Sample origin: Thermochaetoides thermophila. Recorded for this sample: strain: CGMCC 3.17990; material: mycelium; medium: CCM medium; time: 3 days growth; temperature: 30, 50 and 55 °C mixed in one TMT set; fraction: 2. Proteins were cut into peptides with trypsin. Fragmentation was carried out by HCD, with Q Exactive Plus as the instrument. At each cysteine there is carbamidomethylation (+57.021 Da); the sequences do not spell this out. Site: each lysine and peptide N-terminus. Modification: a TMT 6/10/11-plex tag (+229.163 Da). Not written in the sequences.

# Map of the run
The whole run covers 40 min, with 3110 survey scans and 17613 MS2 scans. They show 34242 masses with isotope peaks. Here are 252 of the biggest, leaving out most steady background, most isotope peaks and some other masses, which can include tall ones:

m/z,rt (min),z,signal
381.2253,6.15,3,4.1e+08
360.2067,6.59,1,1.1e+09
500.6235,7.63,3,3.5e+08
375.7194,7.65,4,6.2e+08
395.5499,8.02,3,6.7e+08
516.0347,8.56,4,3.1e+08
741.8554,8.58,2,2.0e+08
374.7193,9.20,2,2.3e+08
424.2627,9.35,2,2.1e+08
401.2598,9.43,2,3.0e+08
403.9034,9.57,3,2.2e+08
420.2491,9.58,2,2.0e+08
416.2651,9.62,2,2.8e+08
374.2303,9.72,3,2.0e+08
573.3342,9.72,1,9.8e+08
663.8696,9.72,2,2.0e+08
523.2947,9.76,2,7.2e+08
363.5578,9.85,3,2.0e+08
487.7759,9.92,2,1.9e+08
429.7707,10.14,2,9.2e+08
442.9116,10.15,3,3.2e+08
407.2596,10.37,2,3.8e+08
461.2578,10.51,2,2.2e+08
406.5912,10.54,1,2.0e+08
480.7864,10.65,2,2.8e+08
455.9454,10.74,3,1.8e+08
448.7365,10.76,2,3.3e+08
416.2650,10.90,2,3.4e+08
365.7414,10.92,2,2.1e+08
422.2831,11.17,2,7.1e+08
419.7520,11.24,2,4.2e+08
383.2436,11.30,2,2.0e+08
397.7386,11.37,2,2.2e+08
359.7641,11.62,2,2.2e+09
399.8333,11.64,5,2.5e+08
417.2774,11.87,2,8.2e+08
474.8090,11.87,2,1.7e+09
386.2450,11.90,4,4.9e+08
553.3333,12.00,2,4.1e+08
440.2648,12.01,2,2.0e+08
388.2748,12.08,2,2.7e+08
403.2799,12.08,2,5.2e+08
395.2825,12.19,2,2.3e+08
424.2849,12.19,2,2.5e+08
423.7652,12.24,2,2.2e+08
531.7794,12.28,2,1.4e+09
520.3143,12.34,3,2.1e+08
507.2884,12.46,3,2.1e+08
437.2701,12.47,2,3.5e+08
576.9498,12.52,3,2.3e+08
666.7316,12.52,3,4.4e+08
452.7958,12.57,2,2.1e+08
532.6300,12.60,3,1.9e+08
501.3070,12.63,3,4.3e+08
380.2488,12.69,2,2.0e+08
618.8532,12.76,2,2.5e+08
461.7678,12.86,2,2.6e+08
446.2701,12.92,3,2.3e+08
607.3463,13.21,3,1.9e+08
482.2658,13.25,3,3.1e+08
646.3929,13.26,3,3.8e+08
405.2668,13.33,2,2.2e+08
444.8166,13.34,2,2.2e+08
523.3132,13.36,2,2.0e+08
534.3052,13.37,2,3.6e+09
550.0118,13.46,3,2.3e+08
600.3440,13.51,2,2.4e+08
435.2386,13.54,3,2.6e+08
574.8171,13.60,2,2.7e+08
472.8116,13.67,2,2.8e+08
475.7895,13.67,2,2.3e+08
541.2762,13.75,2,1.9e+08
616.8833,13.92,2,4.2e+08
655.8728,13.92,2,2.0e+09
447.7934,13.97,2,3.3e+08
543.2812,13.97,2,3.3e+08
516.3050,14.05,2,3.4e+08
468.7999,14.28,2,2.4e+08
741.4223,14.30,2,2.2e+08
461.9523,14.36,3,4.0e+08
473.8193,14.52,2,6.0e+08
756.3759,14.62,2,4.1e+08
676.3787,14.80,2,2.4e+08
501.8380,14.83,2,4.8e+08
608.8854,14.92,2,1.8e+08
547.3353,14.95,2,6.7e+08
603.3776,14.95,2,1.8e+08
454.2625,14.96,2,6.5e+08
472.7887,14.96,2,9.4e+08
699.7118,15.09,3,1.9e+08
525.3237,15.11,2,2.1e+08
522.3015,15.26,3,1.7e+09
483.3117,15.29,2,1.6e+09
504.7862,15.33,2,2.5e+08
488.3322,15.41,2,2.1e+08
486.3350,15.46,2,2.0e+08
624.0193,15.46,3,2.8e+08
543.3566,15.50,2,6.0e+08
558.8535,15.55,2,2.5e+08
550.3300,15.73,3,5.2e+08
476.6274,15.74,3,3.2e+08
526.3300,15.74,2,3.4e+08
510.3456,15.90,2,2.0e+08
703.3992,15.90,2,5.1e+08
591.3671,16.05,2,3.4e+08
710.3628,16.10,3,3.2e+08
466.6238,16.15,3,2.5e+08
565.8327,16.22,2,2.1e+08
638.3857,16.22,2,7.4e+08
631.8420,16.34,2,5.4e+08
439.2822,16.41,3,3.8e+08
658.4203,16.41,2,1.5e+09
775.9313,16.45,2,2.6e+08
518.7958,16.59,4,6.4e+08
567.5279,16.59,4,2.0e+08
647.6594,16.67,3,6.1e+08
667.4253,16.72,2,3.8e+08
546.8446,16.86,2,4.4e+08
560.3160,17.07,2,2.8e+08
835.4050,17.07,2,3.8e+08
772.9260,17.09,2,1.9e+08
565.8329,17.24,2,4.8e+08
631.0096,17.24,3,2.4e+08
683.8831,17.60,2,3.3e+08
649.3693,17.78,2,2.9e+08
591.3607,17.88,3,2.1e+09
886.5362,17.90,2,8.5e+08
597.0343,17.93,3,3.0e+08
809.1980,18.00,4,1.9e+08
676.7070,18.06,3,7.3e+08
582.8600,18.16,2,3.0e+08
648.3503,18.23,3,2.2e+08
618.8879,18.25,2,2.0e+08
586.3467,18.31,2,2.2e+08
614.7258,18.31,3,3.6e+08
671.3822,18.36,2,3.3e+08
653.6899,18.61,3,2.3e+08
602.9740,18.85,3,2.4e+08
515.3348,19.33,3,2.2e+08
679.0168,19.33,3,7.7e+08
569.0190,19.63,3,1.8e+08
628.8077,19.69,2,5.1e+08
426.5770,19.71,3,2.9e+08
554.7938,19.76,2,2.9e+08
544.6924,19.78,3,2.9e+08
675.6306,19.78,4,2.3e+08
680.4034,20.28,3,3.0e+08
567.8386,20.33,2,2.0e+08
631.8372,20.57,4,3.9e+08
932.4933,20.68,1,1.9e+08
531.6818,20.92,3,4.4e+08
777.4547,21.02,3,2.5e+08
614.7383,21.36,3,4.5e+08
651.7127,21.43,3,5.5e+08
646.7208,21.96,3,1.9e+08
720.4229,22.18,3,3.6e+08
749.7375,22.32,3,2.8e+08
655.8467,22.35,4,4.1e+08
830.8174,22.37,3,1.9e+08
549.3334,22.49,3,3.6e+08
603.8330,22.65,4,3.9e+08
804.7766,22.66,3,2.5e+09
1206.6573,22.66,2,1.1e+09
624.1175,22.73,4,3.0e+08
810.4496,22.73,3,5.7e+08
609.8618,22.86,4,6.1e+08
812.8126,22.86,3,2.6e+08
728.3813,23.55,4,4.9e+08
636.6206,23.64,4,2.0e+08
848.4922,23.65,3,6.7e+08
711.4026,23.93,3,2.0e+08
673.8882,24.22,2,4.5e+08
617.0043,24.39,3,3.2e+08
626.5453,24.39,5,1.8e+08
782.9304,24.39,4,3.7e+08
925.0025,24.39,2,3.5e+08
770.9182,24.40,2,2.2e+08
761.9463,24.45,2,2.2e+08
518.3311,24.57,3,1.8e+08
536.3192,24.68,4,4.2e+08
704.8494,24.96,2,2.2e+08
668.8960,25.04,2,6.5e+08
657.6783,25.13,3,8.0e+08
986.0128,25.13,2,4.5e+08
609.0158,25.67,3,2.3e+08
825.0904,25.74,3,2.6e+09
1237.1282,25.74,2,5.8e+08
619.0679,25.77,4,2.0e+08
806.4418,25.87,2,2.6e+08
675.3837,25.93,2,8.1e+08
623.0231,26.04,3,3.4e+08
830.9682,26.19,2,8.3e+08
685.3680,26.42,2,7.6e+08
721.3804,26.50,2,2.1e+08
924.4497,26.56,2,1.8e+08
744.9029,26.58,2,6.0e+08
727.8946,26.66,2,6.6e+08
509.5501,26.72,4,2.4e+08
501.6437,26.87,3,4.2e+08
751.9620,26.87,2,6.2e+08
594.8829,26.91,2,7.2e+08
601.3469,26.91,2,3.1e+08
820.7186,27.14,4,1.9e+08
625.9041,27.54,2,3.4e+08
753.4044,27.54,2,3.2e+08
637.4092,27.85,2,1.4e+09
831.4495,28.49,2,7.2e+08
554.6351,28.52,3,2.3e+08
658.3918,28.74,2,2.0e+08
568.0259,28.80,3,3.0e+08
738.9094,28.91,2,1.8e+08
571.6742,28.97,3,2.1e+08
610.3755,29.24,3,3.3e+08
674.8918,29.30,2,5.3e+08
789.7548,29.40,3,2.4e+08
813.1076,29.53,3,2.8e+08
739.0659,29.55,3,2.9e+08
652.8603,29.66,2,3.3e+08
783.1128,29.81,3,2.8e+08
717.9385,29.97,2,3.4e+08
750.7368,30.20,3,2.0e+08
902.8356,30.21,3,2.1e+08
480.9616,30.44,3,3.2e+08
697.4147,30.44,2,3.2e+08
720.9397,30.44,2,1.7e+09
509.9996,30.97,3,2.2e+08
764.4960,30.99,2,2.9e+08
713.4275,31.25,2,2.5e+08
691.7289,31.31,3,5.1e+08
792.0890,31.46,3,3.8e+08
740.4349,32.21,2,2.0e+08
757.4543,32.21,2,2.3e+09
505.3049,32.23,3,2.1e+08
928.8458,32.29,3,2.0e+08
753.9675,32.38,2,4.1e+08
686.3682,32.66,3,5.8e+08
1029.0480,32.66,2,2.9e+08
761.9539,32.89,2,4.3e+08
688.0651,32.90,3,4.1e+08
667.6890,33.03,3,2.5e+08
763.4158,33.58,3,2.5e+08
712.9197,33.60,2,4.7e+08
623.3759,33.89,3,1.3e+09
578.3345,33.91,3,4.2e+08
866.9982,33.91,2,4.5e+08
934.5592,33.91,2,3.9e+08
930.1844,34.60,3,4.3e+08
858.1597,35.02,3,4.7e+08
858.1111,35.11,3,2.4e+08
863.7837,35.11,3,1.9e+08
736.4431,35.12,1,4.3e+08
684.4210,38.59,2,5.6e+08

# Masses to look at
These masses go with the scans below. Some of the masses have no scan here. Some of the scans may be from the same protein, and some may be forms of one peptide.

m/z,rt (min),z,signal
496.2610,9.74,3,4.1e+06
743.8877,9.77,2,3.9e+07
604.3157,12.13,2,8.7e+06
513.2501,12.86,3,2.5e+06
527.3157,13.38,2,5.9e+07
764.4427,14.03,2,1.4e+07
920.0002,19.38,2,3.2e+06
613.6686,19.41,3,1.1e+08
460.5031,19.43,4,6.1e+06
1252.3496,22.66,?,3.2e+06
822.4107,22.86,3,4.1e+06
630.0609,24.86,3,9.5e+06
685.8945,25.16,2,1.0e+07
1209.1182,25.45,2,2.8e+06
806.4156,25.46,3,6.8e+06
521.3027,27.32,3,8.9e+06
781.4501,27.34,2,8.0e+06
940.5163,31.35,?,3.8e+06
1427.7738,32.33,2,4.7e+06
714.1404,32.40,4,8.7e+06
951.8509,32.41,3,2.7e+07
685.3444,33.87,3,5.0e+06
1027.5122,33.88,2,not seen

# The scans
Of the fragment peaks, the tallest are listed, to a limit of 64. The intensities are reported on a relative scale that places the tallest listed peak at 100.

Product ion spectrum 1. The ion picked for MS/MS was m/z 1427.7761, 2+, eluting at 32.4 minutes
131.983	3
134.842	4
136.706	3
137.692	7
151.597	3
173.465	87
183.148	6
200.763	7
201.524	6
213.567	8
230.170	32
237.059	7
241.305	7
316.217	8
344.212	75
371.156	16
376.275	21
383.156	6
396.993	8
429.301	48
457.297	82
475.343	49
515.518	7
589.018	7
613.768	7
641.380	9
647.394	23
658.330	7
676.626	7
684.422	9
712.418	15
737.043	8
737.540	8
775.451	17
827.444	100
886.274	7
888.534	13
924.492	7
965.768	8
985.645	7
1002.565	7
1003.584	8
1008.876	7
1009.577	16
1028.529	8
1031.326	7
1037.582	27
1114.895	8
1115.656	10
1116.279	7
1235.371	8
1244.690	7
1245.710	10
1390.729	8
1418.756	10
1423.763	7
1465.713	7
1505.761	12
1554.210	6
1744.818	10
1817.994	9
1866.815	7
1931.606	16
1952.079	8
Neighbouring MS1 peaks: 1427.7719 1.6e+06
Matched peaks: 376.275 y(1) | 475.343 y(2) | 647.394 y(4) | 775.451 y(5) | 888.534 y(6) | 1002.565 y(7) | 1115.656 y(8) | 1244.690 y(9) | 1505.761 y(11) | 344.212 b(1) | 457.297 b(2) | 641.380 b(4) | 712.418 b(5) | 827.444 b(6) | 924.492 b(7) | 1037.582 b(8) | 316.217 a(1) | 429.301 a(2) | 684.422 a(5) | 1418.756 precursor-NH3^2 | 371.156 int(PSAD) | 230.170 intact tag
Putative peptide: NIPSADPIPTLTCELNLQGDVK with an M+1 precursor
Confidence in the match: secure, 99%

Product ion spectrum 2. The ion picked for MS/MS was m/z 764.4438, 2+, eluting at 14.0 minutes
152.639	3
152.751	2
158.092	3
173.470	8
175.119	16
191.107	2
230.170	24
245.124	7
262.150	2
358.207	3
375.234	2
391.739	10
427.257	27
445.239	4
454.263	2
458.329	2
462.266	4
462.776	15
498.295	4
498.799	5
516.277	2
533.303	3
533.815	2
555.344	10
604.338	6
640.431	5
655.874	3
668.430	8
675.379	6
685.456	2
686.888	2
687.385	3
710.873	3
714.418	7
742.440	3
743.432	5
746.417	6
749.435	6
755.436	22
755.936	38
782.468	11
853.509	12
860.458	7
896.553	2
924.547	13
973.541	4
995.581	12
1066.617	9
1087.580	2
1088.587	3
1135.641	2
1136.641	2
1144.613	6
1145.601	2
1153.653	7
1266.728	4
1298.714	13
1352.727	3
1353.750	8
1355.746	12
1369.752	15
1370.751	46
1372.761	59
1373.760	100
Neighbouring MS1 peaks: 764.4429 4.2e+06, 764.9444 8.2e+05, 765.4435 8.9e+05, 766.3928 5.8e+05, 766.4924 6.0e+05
Matched peaks: none
Putative peptide: no reliable match

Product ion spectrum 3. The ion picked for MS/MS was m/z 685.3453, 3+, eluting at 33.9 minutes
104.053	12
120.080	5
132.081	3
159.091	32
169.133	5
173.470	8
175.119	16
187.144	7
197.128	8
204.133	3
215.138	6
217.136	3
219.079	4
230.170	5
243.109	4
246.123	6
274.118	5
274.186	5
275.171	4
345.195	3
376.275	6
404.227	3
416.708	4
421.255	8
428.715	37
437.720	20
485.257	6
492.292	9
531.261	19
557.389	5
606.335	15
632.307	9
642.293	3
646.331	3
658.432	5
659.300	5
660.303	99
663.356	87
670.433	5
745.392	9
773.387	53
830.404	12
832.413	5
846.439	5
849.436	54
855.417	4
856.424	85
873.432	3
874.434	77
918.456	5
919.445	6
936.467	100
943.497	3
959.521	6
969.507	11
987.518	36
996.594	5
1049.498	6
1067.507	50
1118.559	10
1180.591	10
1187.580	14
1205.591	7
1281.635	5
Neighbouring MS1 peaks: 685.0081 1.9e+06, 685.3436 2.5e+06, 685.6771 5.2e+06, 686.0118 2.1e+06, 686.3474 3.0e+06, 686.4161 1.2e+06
Matched peaks: 175.119 y(1) | 274.186 y(2) | 421.255 y(3) | 492.292 y(4) | 606.335 y(5) | 663.356 y(6) | 849.436 y(7) | 936.467 y(8) | 1067.507 y(9) | 1180.591 y(10) | 1281.635 y(11) | 855.417 y(15)^2 | 345.195 b(1) | 531.261 b(3) | 660.303 b(4) | 773.387 b(5) | 874.434 b(6) | 987.518 b(7) | 1118.559 b(8) | 1205.591 b(9) | 404.227 y(3)-NH3 | 646.331 y(6)-NH3 | 832.413 y(7)-NH3 | 416.708 y(7)-NH3^2 | 918.456 y(8)-H2O | 919.445 y(8)-NH3 | 1049.498 y(9)-H2O | 642.293 b(4)-H2O | 856.424 b(6)-H2O | 969.507 b(7)-H2O | 1187.580 b(9)-H2O | 632.307 a(4) | 745.392 a(5) | 846.439 a(6) | 959.521 a(7) | 187.144 int(IT-CO) | 197.128 int(IT-H2O) | 215.138 int(IT) | 219.079 int(MS) | 243.109 int(GNA) | 246.123 int(SW-CO) | 274.118 int(SW) | 104.053 Imm-M | 120.080 Imm-F | 159.091 Imm-W | 230.170 intact tag
Putative peptide: DGEEITLMSWGNAFVR
Confidence in the match: secure, 99%

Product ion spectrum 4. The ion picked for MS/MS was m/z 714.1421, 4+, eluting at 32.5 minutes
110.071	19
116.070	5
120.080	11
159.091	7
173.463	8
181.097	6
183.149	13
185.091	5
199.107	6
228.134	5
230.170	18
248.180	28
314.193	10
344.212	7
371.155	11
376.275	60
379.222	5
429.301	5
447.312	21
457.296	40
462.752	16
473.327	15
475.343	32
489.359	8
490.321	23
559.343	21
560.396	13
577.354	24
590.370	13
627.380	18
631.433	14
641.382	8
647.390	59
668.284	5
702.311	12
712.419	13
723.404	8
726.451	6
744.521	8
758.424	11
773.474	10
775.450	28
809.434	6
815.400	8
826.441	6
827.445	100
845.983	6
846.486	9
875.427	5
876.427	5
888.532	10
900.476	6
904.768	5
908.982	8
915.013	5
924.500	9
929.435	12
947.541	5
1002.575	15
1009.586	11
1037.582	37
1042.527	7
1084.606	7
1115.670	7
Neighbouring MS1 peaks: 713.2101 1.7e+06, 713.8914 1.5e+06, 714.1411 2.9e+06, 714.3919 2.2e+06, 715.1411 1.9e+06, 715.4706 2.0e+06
Matched peaks: 376.275 y(1) | 475.343 y(2) | 590.370 y(3) | 647.390 y(4) | 775.450 y(5) | 888.532 y(6) | 1002.575 y(7) | 1115.670 y(8) | 908.982 y(14)^2 | 344.212 b(1) | 457.296 b(2) | 641.382 b(4) | 712.419 b(5) | 827.445 b(6) | 924.500 b(7) | 1037.582 b(8) | 758.424 y(5)-NH3 | 379.222 y(5)-H2O^2 | 900.476 y(14)-NH3^2 | 809.434 b(6)-H2O | 429.301 a(2) | 1009.586 a(8) | 181.097 int(PT-H2O) | 185.091 int(PS) | 199.107 int(PT) | 228.134 int(LN) | 371.155 int(PSAD) | 702.311 int(PTLTCE) | 230.170 intact tag
Putative peptide: NIPSADPIPTLTCELNLQGDVK
Confidence in the match: secure, 99%

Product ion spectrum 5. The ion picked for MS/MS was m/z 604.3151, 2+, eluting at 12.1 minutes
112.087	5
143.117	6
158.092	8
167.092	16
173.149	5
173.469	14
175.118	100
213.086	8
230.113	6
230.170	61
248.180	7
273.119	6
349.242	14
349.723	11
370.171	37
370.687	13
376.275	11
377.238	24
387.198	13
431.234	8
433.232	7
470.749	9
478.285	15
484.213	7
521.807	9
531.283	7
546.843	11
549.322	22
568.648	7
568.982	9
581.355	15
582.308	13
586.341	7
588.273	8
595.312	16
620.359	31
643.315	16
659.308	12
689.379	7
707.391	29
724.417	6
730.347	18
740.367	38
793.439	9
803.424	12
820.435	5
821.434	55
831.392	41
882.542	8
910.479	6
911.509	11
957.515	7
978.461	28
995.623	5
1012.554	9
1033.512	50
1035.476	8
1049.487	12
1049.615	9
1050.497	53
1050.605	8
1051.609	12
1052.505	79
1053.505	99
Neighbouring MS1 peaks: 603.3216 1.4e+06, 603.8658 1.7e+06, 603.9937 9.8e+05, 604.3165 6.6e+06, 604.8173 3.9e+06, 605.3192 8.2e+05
Matched peaks: 175.118 y(1) | 387.198 y(3) | 588.273 y(5) | 659.308 y(6) | 730.347 y(7) | 831.392 y(8) | 377.238 b(1) | 478.285 b(2) | 549.322 b(3) | 620.359 b(4) | 707.391 b(5) | 821.434 b(6) | 1033.512 b(8) | 158.092 y(1)-NH3 | 273.119 y(2)-NH3 | 370.171 y(3)-NH3 | 484.213 y(4)-NH3 | 689.379 b(5)-H2O | 803.424 b(6)-H2O | 349.242 a(1) | 793.439 a(6) | 595.312 precursor-H2O^2 | 213.086 int(PD) | 230.113 int(AAS) | 112.087 Imm-R-NH3 | 230.170 intact tag
Putative peptide: FTAASNPDR
Confidence in the match: secure, 99%

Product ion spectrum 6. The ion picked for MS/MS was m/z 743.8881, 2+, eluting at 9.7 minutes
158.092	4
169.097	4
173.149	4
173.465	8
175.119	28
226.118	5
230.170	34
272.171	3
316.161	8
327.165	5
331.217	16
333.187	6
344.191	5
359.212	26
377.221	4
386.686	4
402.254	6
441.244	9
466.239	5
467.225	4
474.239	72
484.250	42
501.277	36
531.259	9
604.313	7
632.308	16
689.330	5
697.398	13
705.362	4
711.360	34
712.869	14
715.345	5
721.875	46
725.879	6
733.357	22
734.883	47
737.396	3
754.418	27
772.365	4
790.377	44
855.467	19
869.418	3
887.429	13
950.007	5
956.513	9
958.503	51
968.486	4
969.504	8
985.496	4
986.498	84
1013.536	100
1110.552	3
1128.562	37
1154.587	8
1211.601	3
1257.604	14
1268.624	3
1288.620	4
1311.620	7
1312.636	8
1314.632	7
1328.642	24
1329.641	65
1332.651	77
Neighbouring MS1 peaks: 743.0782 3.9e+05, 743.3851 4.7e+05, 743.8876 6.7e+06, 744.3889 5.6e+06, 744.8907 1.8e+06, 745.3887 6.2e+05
Matched peaks: 175.119 y(1) | 333.187 y(3) | 501.277 y(5) | 697.398 y(7) | 754.418 y(8) | 855.467 y(9) | 956.513 y(10) | 1013.536 y(11) | 1128.562 y(12) | 359.212 b(1) | 474.239 b(2) | 531.259 b(3) | 632.308 b(4) | 733.357 b(5) | 790.377 b(6) | 887.429 b(7) | 986.498 b(8) | 1154.587 b(10) | 1211.601 b(11) | 158.092 y(1)-NH3 | 316.161 y(3)-NH3 | 484.250 y(5)-NH3 | 737.396 y(8)-NH3 | 1110.552 y(12)-H2O | 715.345 b(5)-H2O | 772.365 b(6)-H2O | 869.418 b(7)-H2O | 968.486 b(8)-H2O | 331.217 a(1) | 604.313 a(4) | 705.362 a(5) | 958.503 a(8) | 734.883 precursor-H2O^2 | 169.097 int(PA) | 226.118 int(PAG) | 327.165 int(PAGT) | 230.170 intact tag
Putative peptide: EDGTTGPVPAGTR
Confidence in the match: secure, 99%

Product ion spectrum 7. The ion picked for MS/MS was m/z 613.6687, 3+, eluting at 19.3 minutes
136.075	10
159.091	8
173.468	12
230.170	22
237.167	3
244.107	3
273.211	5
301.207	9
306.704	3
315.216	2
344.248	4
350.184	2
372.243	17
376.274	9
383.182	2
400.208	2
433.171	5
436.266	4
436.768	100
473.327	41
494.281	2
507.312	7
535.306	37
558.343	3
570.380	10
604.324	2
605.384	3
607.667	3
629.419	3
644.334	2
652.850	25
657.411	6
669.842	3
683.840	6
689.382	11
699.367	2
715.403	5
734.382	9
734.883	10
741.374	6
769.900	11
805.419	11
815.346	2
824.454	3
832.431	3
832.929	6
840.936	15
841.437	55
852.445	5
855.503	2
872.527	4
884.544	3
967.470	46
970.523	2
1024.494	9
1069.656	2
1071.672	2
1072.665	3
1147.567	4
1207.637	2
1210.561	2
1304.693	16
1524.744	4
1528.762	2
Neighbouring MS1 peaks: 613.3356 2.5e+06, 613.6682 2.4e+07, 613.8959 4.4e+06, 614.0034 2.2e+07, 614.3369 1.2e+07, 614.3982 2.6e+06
Matched peaks: 376.274 y(1) | 473.327 y(2) | 237.167 y(2)^2 | 315.216 y(3)^2 | 872.527 y(5) | 436.768 y(5)^2 | 494.281 y(6)^2 | 1207.637 y(8) | 604.324 y(8)^2 | 1304.693 y(9) | 652.850 y(9)^2 | 734.382 y(10)^2 | 769.900 y(11)^2 | 301.207 b(1) | 372.243 b(2) | 535.306 b(3) | 689.382 b(5) | 852.445 b(6) | 967.470 b(7) | 1024.494 b(8) | 1210.561 b(9) | 683.840 b(10)^2 | 306.704 y(3)-NH3^2 | 855.503 y(5)-NH3 | 970.523 y(6)-NH3 | 644.334 y(9)-NH3^2 | 273.211 a(1) | 344.248 a(2) | 507.312 a(3) | 824.454 a(6) | 607.667 precursor-H2O^3 | 244.107 int(GW) | 400.208 int(GWR) | 433.171 int(PGYD) | 136.075 Imm-Y | 159.091 Imm-W | 230.170 intact tag | 734.883 y(10)^2 isotope
Putative peptide: AAYPGYDGWRPK
Confidence in the match: secure, 99%
Apparently also in the isolation window: LTNVPPK/2 at m/z 613.89, with 558.343 b(3) | 570.380 y(3) | 657.411 b(4) | 884.544 y(6)

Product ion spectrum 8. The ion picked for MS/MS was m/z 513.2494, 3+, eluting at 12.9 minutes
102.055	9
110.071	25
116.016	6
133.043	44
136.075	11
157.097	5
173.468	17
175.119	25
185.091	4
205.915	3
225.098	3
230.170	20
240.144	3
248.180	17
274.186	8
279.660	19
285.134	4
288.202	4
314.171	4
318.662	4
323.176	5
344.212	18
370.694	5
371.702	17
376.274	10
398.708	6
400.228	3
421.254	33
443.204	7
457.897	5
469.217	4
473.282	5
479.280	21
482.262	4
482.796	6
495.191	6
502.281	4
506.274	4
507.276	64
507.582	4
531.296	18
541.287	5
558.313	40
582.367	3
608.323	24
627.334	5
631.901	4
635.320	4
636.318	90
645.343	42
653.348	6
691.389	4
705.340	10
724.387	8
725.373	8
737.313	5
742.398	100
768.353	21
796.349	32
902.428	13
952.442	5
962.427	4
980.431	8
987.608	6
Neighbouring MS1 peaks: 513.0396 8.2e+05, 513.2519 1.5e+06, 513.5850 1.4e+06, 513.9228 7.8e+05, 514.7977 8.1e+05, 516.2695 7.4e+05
Matched peaks: 175.119 y(1) | 274.186 y(2) | 421.254 y(3) | 558.313 y(4) | 279.660 y(4)^2 | 645.343 y(5) | 323.176 y(5)^2 | 742.398 y(6) | 371.702 y(6)^2 | 902.428 y(7) | 344.212 b(2) | 507.276 b(3) | 636.318 b(4) | 796.349 b(5) | 980.431 b(7) | 541.287 y(4)-NH3 | 627.334 y(5)-H2O | 314.171 y(5)-H2O^2 | 724.387 y(6)-H2O | 725.373 y(6)-NH3 | 443.204 y(7)-NH3^2 | 962.427 b(7)-H2O | 479.280 a(3) | 608.323 a(4) | 768.353 a(5) | 952.442 a(7) | 157.097 int(PS-CO) | 185.091 int(PS) | 225.098 int(SH) | 285.134 int(HF) | 469.217 int(PSHF) | 102.055 Imm-E | 110.071 Imm-H | 133.043 Imm-C(cam) | 136.075 Imm-Y | 230.170 intact tag
Putative peptide: GGYECPSHFVR
Confidence in the match: secure, 99%

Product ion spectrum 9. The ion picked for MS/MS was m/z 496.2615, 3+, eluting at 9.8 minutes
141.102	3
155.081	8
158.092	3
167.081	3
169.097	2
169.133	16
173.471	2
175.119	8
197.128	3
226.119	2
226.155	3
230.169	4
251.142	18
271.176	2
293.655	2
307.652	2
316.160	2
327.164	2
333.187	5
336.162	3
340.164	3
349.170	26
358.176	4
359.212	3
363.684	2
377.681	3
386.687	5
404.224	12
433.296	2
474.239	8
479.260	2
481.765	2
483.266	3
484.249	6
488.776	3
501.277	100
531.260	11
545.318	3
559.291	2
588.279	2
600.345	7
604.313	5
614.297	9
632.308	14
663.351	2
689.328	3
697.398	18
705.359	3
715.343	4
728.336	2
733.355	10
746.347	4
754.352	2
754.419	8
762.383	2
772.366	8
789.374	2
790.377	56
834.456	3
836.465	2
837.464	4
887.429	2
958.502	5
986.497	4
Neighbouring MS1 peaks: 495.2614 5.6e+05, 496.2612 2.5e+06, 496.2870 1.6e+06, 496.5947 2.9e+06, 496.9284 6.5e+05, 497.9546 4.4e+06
Same neutral mass as scan 6, at another charge and at about the same time. Shared peaks include that scan's b(6), b(7), b(8), y(1), y(3), y(5), y(7) and y(8).
Matched peaks: 175.119 y(1) | 333.187 y(3) | 404.224 y(4) | 501.277 y(5) | 251.142 y(5)^2 | 600.345 y(6) | 697.398 y(7) | 754.419 y(8) | 359.212 b(1) | 474.239 b(2) | 531.260 b(3) | 632.308 b(4) | 733.355 b(5) | 790.377 b(6) | 887.429 b(7) | 986.497 b(8) | 158.092 y(1)-NH3 | 316.160 y(3)-NH3 | 483.266 y(5)-H2O | 484.249 y(5)-NH3 | 614.297 b(4)-H2O | 715.343 b(5)-H2O | 772.366 b(6)-H2O | 604.313 a(4) | 705.359 a(5) | 762.383 a(6) | 958.502 a(8) | 141.102 int(PA-CO) | 155.081 int(GP) | 169.097 int(PA) | 169.133 int(PV-CO) | 197.128 int(PV) | 226.119 int(PAG) | 327.164 int(PAGT) | 230.169 intact tag
Putative peptide: EDGTTGPVPAGTR
Confidence in the match: secure, 99%

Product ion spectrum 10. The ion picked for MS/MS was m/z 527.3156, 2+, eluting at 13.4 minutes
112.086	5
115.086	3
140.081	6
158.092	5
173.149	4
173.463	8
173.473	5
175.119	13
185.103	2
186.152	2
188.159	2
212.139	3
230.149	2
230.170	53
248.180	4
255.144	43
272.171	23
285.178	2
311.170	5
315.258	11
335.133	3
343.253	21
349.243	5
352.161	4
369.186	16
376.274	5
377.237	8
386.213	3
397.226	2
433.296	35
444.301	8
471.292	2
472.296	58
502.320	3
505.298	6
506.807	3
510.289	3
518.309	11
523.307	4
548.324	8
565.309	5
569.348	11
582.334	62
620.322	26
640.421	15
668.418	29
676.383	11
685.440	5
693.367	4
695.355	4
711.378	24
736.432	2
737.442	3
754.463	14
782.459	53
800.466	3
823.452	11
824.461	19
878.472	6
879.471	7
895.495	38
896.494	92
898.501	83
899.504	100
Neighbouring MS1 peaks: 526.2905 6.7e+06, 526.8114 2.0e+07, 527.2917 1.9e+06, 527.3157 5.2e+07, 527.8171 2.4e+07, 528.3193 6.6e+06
Matched peaks: 175.119 y(1) | 272.171 y(2) | 386.213 y(3) | 582.334 y(5) | 711.378 y(6) | 343.253 b(1) | 472.296 b(2) | 569.348 b(3) | 668.418 b(4) | 782.459 b(5) | 158.092 y(1)-NH3 | 255.144 y(2)-NH3 | 369.186 y(3)-NH3 | 565.309 y(5)-NH3 | 693.367 y(6)-H2O | 315.258 a(1) | 444.301 a(2) | 640.421 a(4) | 754.463 a(5) | 518.309 precursor-H2O^2 | 311.170 int(PVN) | 112.086 Imm-R-NH3 | 230.170 intact tag
Putative peptide: LEPVNPR
Confidence in the match: secure, 99%

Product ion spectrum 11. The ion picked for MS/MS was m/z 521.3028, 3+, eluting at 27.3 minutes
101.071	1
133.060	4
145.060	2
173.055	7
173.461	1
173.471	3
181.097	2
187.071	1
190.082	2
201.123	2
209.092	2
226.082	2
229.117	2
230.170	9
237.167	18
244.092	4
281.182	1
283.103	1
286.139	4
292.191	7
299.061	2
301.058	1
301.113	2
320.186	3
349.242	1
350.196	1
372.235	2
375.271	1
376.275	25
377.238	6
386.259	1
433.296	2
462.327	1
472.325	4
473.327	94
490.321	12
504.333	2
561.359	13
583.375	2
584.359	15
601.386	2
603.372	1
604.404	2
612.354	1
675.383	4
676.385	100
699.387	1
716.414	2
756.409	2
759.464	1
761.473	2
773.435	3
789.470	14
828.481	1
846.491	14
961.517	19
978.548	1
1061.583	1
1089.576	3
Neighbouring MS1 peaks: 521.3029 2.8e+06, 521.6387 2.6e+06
Matched peaks: 376.275 y(1) | 473.327 y(2) | 237.167 y(2)^2 | 601.386 y(3) | 716.414 y(4) | 773.435 y(5) | 377.238 b(1) | 490.321 b(2) | 561.359 b(3) | 676.385 b(4) | 789.470 b(5) | 846.491 b(6) | 961.517 b(7) | 1089.576 b(8) | 583.375 y(3)-H2O | 584.359 y(3)-NH3 | 699.387 y(4)-NH3 | 350.196 y(4)-NH3^2 | 756.409 y(5)-NH3 | 828.481 b(6)-H2O | 349.242 a(1) | 462.327 a(2) | 761.473 a(5) | 1061.583 a(8) | 145.060 int(GD-CO) | 173.055 int(GD) | 187.071 int(AD) | 201.123 int(DL-CO) | 229.117 int(DL) | 244.092 int(DQ) | 286.139 int(DLG) | 301.113 int(GDQ) | 101.071 Imm-Q | 230.170 intact tag
Putative peptide: FLADLGDQPK
Confidence in the match: secure, 99%

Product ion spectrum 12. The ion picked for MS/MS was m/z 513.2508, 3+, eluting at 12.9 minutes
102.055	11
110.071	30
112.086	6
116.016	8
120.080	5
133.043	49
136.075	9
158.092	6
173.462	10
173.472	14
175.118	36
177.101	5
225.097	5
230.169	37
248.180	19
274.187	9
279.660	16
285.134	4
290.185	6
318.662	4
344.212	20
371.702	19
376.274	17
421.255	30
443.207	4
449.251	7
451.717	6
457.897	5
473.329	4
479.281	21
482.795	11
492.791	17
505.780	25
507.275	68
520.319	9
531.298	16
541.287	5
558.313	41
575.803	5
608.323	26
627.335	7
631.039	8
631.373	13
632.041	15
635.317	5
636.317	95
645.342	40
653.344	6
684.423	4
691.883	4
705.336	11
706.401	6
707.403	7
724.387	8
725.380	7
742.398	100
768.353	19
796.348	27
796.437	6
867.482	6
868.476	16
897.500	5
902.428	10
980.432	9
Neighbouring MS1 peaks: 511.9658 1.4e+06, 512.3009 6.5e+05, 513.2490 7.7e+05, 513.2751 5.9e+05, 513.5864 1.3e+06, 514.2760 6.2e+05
Same precursor as scan 8 and at about the same time. The peaks in common include scan 8's y(2), y(3), y(4), y(4)^2, y(5), y(6), y(6)^2 and y(7).
Matched peaks: 175.118 y(1) | 274.187 y(2) | 421.255 y(3) | 558.313 y(4) | 279.660 y(4)^2 | 645.342 y(5) | 742.398 y(6) | 371.702 y(6)^2 | 902.428 y(7) | 451.717 y(7)^2 | 344.212 b(2) | 507.275 b(3) | 636.317 b(4) | 796.348 b(5) | 980.432 b(7) | 158.092 y(1)-NH3 | 541.287 y(4)-NH3 | 627.335 y(5)-H2O | 724.387 y(6)-H2O | 443.207 y(7)-NH3^2 | 479.281 a(3) | 608.323 a(4) | 768.353 a(5) | 225.097 int(SH) | 285.134 int(HF) | 102.055 Imm-E | 110.071 Imm-H | 112.086 Imm-R-NH3 | 120.080 Imm-F | 133.043 Imm-C(cam) | 136.075 Imm-Y | 230.169 intact tag
Putative peptide: GGYECPSHFVR
Confidence in the match: secure, 99%

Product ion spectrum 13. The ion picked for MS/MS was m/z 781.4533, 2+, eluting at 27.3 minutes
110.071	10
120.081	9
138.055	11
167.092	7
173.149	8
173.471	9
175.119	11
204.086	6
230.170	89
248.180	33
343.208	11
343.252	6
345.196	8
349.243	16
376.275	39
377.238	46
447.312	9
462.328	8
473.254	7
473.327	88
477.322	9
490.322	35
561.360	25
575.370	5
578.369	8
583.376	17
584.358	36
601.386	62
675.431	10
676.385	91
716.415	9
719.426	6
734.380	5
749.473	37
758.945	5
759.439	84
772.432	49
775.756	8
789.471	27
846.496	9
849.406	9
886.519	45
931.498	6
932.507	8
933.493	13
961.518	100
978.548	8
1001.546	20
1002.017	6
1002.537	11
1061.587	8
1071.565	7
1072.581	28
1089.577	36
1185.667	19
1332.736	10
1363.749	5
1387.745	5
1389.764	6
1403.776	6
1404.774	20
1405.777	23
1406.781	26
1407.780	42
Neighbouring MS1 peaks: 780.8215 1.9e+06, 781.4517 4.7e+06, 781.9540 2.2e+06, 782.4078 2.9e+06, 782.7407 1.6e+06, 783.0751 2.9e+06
Same neutral mass as scan 11, at another charge and at about the same time. Recurring here: that scan's b(5), b(6), b(7), b(8), y(1), y(2), y(3) and y(4).
Matched peaks: 376.275 y(1) | 473.327 y(2) | 601.386 y(3) | 716.415 y(4) | 886.519 y(6) | 1001.546 y(7) | 1072.581 y(8) | 1185.667 y(9) | 377.238 b(1) | 490.322 b(2) | 561.360 b(3) | 676.385 b(4) | 789.471 b(5) | 846.496 b(6) | 961.518 b(7) | 1089.577 b(8) | 583.376 y(3)-H2O | 584.358 y(3)-NH3 | 1071.565 b(8)-H2O | 349.243 a(1) | 462.328 a(2) | 1061.587 a(8) | 120.081 Imm-F | 230.170 intact tag
Putative peptide: FLADLGDQPK
Confidence in the match: secure, 99%

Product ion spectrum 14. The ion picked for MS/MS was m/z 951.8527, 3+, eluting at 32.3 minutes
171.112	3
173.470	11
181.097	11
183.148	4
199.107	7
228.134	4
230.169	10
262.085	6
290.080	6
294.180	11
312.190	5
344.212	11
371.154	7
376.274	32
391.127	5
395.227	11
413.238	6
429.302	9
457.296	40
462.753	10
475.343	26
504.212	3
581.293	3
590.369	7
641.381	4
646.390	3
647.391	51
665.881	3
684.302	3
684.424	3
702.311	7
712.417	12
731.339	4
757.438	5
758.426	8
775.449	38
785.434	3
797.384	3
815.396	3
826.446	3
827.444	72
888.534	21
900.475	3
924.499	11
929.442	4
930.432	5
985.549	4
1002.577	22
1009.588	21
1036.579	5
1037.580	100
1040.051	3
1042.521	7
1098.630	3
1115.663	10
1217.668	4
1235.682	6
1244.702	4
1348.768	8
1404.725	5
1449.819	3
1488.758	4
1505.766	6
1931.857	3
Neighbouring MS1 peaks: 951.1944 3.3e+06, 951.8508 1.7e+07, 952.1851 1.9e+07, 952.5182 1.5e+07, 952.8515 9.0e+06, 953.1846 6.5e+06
The same neutral mass as scan 4, at another charge and at about the same time. The peaks in common include that scan's y(1), y(2), y(3), y(4), y(5), y(6), y(7) and y(8).
Matched peaks: 376.274 y(1) | 475.343 y(2) | 590.369 y(3) | 647.391 y(4) | 775.449 y(5) | 888.534 y(6) | 1002.577 y(7) | 1115.663 y(8) | 1244.702 y(9) | 1404.725 y(10) | 344.212 b(1) | 457.296 b(2) | 641.381 b(4) | 712.417 b(5) | 827.444 b(6) | 924.499 b(7) | 1037.580 b(8) | 1235.682 b(10) | 1348.768 b(11) | 1449.819 b(12) | 757.438 y(5)-H2O | 758.426 y(5)-NH3 | 985.549 y(7)-NH3 | 1098.630 y(8)-NH3 | 1488.758 y(11)-NH3 | 900.475 y(14)-NH3^2 | 1217.668 b(10)-H2O | 429.302 a(2) | 684.424 a(5) | 1009.588 a(8) | 171.112 int(PT-CO) | 181.097 int(PT-H2O) | 199.107 int(PT) | 228.134 int(LN) | 262.085 int(TC) | 290.080 int(CE) | 294.180 int(IPT-H2O) | 312.190 int(IPT) | 371.154 int(PSAD) | 391.127 int(TCE) | 413.238 int(PTLT) | 504.212 int(LTCE) | 581.293 int(PSADPI) | 702.311 int(PTLTCE) | 230.169 intact tag
Putative peptide: NIPSADPIPTLTCELNLQGDVK
Confidence in the match: secure, 99%

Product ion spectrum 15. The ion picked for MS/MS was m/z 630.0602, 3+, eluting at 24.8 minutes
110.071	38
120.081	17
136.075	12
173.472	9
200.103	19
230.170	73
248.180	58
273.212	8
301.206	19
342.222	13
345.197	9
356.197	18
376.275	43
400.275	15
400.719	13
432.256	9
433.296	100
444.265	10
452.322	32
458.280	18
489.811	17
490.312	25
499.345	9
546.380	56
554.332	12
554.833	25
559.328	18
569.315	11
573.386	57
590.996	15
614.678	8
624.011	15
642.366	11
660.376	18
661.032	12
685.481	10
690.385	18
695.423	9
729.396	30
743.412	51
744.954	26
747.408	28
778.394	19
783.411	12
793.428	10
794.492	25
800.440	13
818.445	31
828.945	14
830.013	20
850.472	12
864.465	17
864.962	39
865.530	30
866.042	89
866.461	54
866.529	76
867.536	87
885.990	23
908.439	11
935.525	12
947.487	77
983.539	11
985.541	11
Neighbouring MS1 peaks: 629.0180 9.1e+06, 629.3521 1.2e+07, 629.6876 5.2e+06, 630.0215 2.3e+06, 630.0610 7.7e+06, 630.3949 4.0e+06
Matched peaks: 376.275 y(1) | 452.322 y(4)^2 | 573.386 y(6)^2 | 695.423 y(8)^2 | 744.954 y(9)^2 | 794.492 y(10)^2 | 301.206 b(1) | 400.275 b(2) | 499.345 b(3) | 743.412 b(5) | 985.541 b(7) | 273.212 a(1) | 230.170 intact tag
Putative peptide: AVVEDLEGLKK
Confidence in the match: secure, 99%

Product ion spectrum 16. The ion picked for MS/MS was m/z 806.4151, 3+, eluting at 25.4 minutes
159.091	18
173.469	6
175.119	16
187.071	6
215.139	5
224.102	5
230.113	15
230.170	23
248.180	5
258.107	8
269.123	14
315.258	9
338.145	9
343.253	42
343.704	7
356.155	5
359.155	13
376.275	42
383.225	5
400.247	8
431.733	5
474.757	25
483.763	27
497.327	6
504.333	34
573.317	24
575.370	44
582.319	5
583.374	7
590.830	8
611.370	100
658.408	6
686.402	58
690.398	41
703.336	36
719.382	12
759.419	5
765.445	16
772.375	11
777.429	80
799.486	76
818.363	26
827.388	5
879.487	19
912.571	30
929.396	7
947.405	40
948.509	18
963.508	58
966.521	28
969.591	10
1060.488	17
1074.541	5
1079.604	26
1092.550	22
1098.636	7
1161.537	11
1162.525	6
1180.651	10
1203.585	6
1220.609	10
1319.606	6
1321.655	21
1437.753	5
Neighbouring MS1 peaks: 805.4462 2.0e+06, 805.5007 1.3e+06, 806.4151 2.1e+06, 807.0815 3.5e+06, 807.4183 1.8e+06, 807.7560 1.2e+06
Matched peaks: 175.119 y(1) | 703.336 y(6) | 818.363 y(7) | 947.405 y(8) | 1060.488 y(9) | 1161.537 y(10) | 1319.606 y(12) | 573.317 b(3) | 686.402 b(4) | 799.486 b(5) | 912.571 b(6) | 969.591 b(7) | 1098.636 b(8) | 929.396 y(8)-H2O | 658.408 a(4) | 230.170 intact tag
Putative peptide: QTNLLIGEGTTIEN(deam)GNELDR
Confidence in the match: secure, 99%

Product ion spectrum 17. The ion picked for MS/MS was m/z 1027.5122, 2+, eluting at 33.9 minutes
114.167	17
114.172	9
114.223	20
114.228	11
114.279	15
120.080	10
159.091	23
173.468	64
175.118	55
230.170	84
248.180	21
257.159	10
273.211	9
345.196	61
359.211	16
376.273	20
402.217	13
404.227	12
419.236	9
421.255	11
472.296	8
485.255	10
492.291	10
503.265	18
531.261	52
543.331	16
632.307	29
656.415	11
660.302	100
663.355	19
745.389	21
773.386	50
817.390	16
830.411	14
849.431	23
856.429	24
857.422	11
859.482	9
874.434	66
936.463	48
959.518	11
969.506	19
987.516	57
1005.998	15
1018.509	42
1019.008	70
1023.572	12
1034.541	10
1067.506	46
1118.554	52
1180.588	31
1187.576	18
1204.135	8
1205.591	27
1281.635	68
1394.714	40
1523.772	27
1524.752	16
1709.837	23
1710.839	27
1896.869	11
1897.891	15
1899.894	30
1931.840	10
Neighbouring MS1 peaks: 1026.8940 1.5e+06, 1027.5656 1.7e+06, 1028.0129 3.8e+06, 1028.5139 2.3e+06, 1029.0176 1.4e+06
The same neutral mass as scan 3, in a different charge state and at about the same time. Recurring here: scan 3's y(3), y(4), y(6), y(7), y(8), y(9), y(10) and y(11).
Matched peaks: 175.118 y(1) | 421.255 y(3) | 492.291 y(4) | 663.355 y(6) | 849.431 y(7) | 936.463 y(8) | 1067.506 y(9) | 1180.588 y(10) | 1281.635 y(11) | 1394.714 y(12) | 1523.772 y(13) | 1709.837 y(15) | 345.196 b(1) | 402.217 b(2) | 531.261 b(3) | 660.302 b(4) | 773.386 b(5) | 874.434 b(6) | 987.516 b(7) | 1118.554 b(8) | 1205.591 b(9) | 257.159 y(2)-NH3 | 404.227 y(3)-NH3 | 856.429 b(6)-H2O | 969.506 b(7)-H2O | 1187.576 b(9)-H2O | 503.265 a(3) | 632.307 a(4) | 745.389 a(5) | 959.518 a(7) | 1018.509 precursor-H2O^2 | 120.080 Imm-F | 159.091 Imm-W | 230.170 intact tag | 1019.008 precursor-H2O^2 isotope | 1710.839 y(15) isotope
Putative peptide: DGEEITLMSWGNAFVR
Confidence in the match: secure, 99%

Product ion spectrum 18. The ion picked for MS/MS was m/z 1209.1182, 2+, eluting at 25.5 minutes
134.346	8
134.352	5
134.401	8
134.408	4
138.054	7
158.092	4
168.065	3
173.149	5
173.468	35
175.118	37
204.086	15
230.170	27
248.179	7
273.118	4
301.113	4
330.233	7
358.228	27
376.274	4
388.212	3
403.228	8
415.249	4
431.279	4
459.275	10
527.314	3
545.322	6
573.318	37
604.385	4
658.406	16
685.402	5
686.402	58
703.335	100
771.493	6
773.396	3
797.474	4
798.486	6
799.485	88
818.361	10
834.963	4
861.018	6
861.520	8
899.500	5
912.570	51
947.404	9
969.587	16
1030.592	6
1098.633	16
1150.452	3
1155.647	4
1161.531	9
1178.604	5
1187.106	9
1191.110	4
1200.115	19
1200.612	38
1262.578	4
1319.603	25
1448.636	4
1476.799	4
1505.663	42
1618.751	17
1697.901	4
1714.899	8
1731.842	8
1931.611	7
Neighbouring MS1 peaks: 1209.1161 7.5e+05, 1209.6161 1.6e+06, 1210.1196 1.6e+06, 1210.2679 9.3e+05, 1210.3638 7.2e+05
Same neutral mass as scan 16, in a different charge state and at about the same time. Recurring here: scan 16's b(7), b(8), y(1), y(6), y(7), y(8), y(10) and y(12).
Matched peaks: 175.118 y(1) | 403.228 y(3) | 703.335 y(6) | 818.361 y(7) | 947.404 y(8) | 1161.531 y(10) | 1262.578 y(11) | 1319.603 y(12) | 1448.636 y(13) | 1505.663 y(14) | 1618.751 y(15) | 1731.842 y(16) | 358.228 b(1) | 459.275 b(2) | 573.318 b(3) | 686.402 b(4) | 799.485 b(5) | 912.570 b(6) | 969.587 b(7) | 1098.633 b(8) | 1155.647 b(9) | 1714.899 b(14) | 158.092 y(1)-NH3 | 273.118 y(2)-NH3 | 330.233 a(1) | 431.279 a(2) | 545.322 a(3) | 658.406 a(4) | 771.493 a(5) | 1200.115 precursor-H2O^2 | 1200.612 precursor-NH3^2 | 301.113 int(GNE) | 230.170 intact tag
Putative peptide: QTNLLIGEGTTIEN(deam)GNELDR
Confidence in the match: secure, 99%

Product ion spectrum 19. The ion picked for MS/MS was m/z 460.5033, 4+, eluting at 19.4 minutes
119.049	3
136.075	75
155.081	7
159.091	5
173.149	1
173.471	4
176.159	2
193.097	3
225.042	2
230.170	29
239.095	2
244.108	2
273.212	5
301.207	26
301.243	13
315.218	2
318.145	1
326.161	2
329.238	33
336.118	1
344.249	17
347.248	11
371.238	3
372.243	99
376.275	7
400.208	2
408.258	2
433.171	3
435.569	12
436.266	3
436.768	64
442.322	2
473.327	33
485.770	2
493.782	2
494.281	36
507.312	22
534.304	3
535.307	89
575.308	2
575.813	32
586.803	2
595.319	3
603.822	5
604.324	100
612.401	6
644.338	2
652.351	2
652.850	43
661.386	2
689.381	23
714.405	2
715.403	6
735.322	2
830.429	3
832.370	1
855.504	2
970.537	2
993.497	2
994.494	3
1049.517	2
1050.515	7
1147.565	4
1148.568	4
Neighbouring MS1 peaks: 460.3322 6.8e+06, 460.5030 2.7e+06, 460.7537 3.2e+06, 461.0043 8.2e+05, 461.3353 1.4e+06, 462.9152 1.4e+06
Same neutral mass as scan 7, in a different charge state and at about the same time. Recurring here: that scan's b(5), y(1), y(2), y(3)^2, y(5)^2, y(6)^2, y(8)^2 and y(9)^2.
Matched peaks: 376.275 y(1) | 473.327 y(2) | 315.218 y(3)^2 | 408.258 y(4)^2 | 436.768 y(5)^2 | 494.281 y(6)^2 | 575.813 y(7)^2 | 604.324 y(8)^2 | 652.850 y(9)^2 | 435.569 y(9)^3 | 301.207 b(1) | 372.243 b(2) | 535.307 b(3) | 689.381 b(5) | 612.401 y(3)-NH3 | 855.504 y(5)-NH3 | 970.537 y(6)-NH3 | 485.770 y(6)-NH3^2 | 595.319 y(8)-H2O^2 | 644.338 y(9)-NH3^2 | 273.212 a(1) | 344.249 a(2) | 507.312 a(3) | 661.386 a(5) | 155.081 int(PG) | 244.108 int(GW) | 318.145 int(YPG) | 336.118 int(GYD) | 400.208 int(GWR) | 433.171 int(PGYD) | 136.075 Imm-Y | 159.091 Imm-W | 230.170 intact tag
Putative peptide: AAYPGYDGWRPK
Confidence in the match: secure, 99%

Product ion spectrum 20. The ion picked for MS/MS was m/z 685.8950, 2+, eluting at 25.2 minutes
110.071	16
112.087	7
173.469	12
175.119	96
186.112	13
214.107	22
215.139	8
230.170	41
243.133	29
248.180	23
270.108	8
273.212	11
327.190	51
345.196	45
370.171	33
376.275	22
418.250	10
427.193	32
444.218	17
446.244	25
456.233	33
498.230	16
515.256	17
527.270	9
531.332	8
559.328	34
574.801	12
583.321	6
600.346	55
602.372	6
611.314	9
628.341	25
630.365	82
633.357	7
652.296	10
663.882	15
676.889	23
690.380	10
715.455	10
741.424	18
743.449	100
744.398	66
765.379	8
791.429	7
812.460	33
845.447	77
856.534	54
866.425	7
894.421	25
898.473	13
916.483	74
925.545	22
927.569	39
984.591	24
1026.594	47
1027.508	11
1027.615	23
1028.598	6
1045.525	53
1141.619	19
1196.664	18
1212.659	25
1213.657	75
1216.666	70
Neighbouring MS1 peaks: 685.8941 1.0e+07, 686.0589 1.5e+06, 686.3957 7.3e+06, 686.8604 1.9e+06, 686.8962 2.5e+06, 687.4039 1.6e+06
Matched peaks: 175.119 y(1) | 444.218 y(4) | 515.256 y(5) | 628.341 y(6) | 741.424 y(7) | 812.460 y(8) | 925.545 y(9) | 1026.594 y(10) | 345.196 b(1) | 446.244 b(2) | 559.328 b(3) | 630.365 b(4) | 743.449 b(5) | 856.534 b(6) | 927.569 b(7) | 984.591 b(8) | 1196.664 b(10) | 370.171 y(3)-NH3 | 427.193 y(4)-NH3 | 498.230 y(5)-NH3 | 611.314 y(6)-NH3 | 418.250 a(2) | 531.332 a(3) | 602.372 a(4) | 715.455 a(5) | 676.889 precursor-H2O^2 | 215.139 int(TL) | 270.108 int(GPD) | 112.087 Imm-R-NH3 | 230.170 intact tag
Putative peptide: DTLAILAGPDR
Confidence in the match: secure, 99%

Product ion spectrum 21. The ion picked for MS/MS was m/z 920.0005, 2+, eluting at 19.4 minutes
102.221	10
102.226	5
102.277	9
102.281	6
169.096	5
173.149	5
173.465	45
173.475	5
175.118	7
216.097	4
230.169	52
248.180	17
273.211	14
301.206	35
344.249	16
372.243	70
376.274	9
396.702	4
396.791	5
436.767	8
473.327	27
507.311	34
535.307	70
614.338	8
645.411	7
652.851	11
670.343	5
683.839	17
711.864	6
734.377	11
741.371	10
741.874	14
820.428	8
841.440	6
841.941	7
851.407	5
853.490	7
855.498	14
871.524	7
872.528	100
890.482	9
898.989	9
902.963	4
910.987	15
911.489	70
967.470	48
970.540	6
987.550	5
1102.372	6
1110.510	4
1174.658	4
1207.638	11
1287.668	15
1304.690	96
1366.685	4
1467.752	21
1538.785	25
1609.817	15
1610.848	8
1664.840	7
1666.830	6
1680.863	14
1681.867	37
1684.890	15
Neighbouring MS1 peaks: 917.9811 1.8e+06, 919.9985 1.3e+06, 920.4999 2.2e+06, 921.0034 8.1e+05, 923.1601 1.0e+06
The same neutral mass as scan 7, in a different charge state and at about the same time. The peaks in common include scan 7's b(10)^2, y(1), y(2), y(5), y(8), y(9), y(9)^2 and y(10)^2.
Matched peaks: 376.274 y(1) | 473.327 y(2) | 872.528 y(5) | 987.550 y(6) | 1207.638 y(8) | 1304.690 y(9) | 652.851 y(9)^2 | 1467.752 y(10) | 734.377 y(10)^2 | 1538.785 y(11) | 301.206 b(1) | 372.243 b(2) | 535.307 b(3) | 967.470 b(7) | 683.839 b(10)^2 | 855.498 y(5)-NH3 | 1287.668 y(9)-NH3 | 273.211 a(1) | 344.249 a(2) | 507.311 a(3) | 910.987 precursor-H2O^2 | 911.489 precursor-NH3^2 | 230.169 intact tag
Putative peptide: AAYPGYDGWRPK
Confidence in the match: secure, 99%

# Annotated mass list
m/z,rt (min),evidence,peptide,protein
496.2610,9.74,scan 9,EDGTTGPVPAGTR,WW domain-containing protein (G0RY28)
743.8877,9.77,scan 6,EDGTTGPVPAGTR,WW domain-containing protein (G0RY28)
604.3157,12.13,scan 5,FTAASNPDR,Sulfite reductase [NADPH] flavoprotein component-like protein (G0S8T8)
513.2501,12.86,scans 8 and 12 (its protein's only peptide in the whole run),GGYECPSHFVR,peptide-methionine (S)-S-oxide reductase (G0SI17) (rests on one peptide)
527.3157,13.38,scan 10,LEPVNPR,WW domain-containing protein (G0RY28)
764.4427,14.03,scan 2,not assigned,-
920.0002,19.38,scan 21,AAYPGYDGWRPK,Carboxylic ester hydrolase (G0S349)
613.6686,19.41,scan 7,AAYPGYDGWRPK,Carboxylic ester hydrolase (G0S349)
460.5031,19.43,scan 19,AAYPGYDGWRPK,Carboxylic ester hydrolase (G0S349)
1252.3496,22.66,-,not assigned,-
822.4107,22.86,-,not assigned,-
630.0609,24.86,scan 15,AVVEDLEGLKK,BRO1 domain-containing protein (G0S3A2)
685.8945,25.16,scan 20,DTLAILAGPDR,BRO1 domain-containing protein (G0S3A2)
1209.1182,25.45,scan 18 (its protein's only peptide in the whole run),QTNLLIGEGTTIEN(deam)GNELDR,Putative high mobility group protein (G0SF24) (rests on one peptide)
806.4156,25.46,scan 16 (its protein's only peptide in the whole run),QTNLLIGEGTTIEN(deam)GNELDR,Putative high mobility group protein (G0SF24) (rests on one peptide)
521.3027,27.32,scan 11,FLADLGDQPK,Sulfite reductase [NADPH] flavoprotein component-like protein (G0S8T8)
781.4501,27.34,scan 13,FLADLGDQPK,Sulfite reductase [NADPH] flavoprotein component-like protein (G0S8T8)
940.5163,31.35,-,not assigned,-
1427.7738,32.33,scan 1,NIPSADPIPTLTCELNLQGDVK with an M+1 precursor,glutamate--tRNA ligase (G0S5P0)
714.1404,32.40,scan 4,NIPSADPIPTLTCELNLQGDVK,glutamate--tRNA ligase (G0S5P0)
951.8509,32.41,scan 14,NIPSADPIPTLTCELNLQGDVK,glutamate--tRNA ligase (G0S5P0)
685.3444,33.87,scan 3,DGEEITLMSWGNAFVR,glutamate--tRNA ligase (G0S5P0)
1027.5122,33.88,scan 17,DGEEITLMSWGNAFVR,glutamate--tRNA ligase (G0S5P0)

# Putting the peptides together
- Scans 1, 3, 4, 14 and 17: 2 peptides of glutamate--tRNA ligase (CTHT_0024950, G0S5P0, Chaetomium thermophilum). These scans cover residues 491-528 of its 637 residues.
- Scans 5, 11 and 13: 2 peptides of Sulfite reductase [NADPH] flavoprotein component-like protein (CTHT_0043350, G0S8T8, Chaetomium thermophilum). These scans cover residues 1428-1436 and 1467-1476 of its 1530 residues.
- Scans 6, 9 and 10: 2 peptides of WW domain-containing protein (CTHT_0005180, G0RY28, Chaetomium thermophilum). These scans cover residues 92-111 of its 615 residues.
- Scans 15 and 20: 2 peptides of BRO1 domain-containing protein (CTHT_0020270, G0S3A2, Chaetomium thermophilum). These scans cover residues 291-301 and 534-544 of its 889 residues.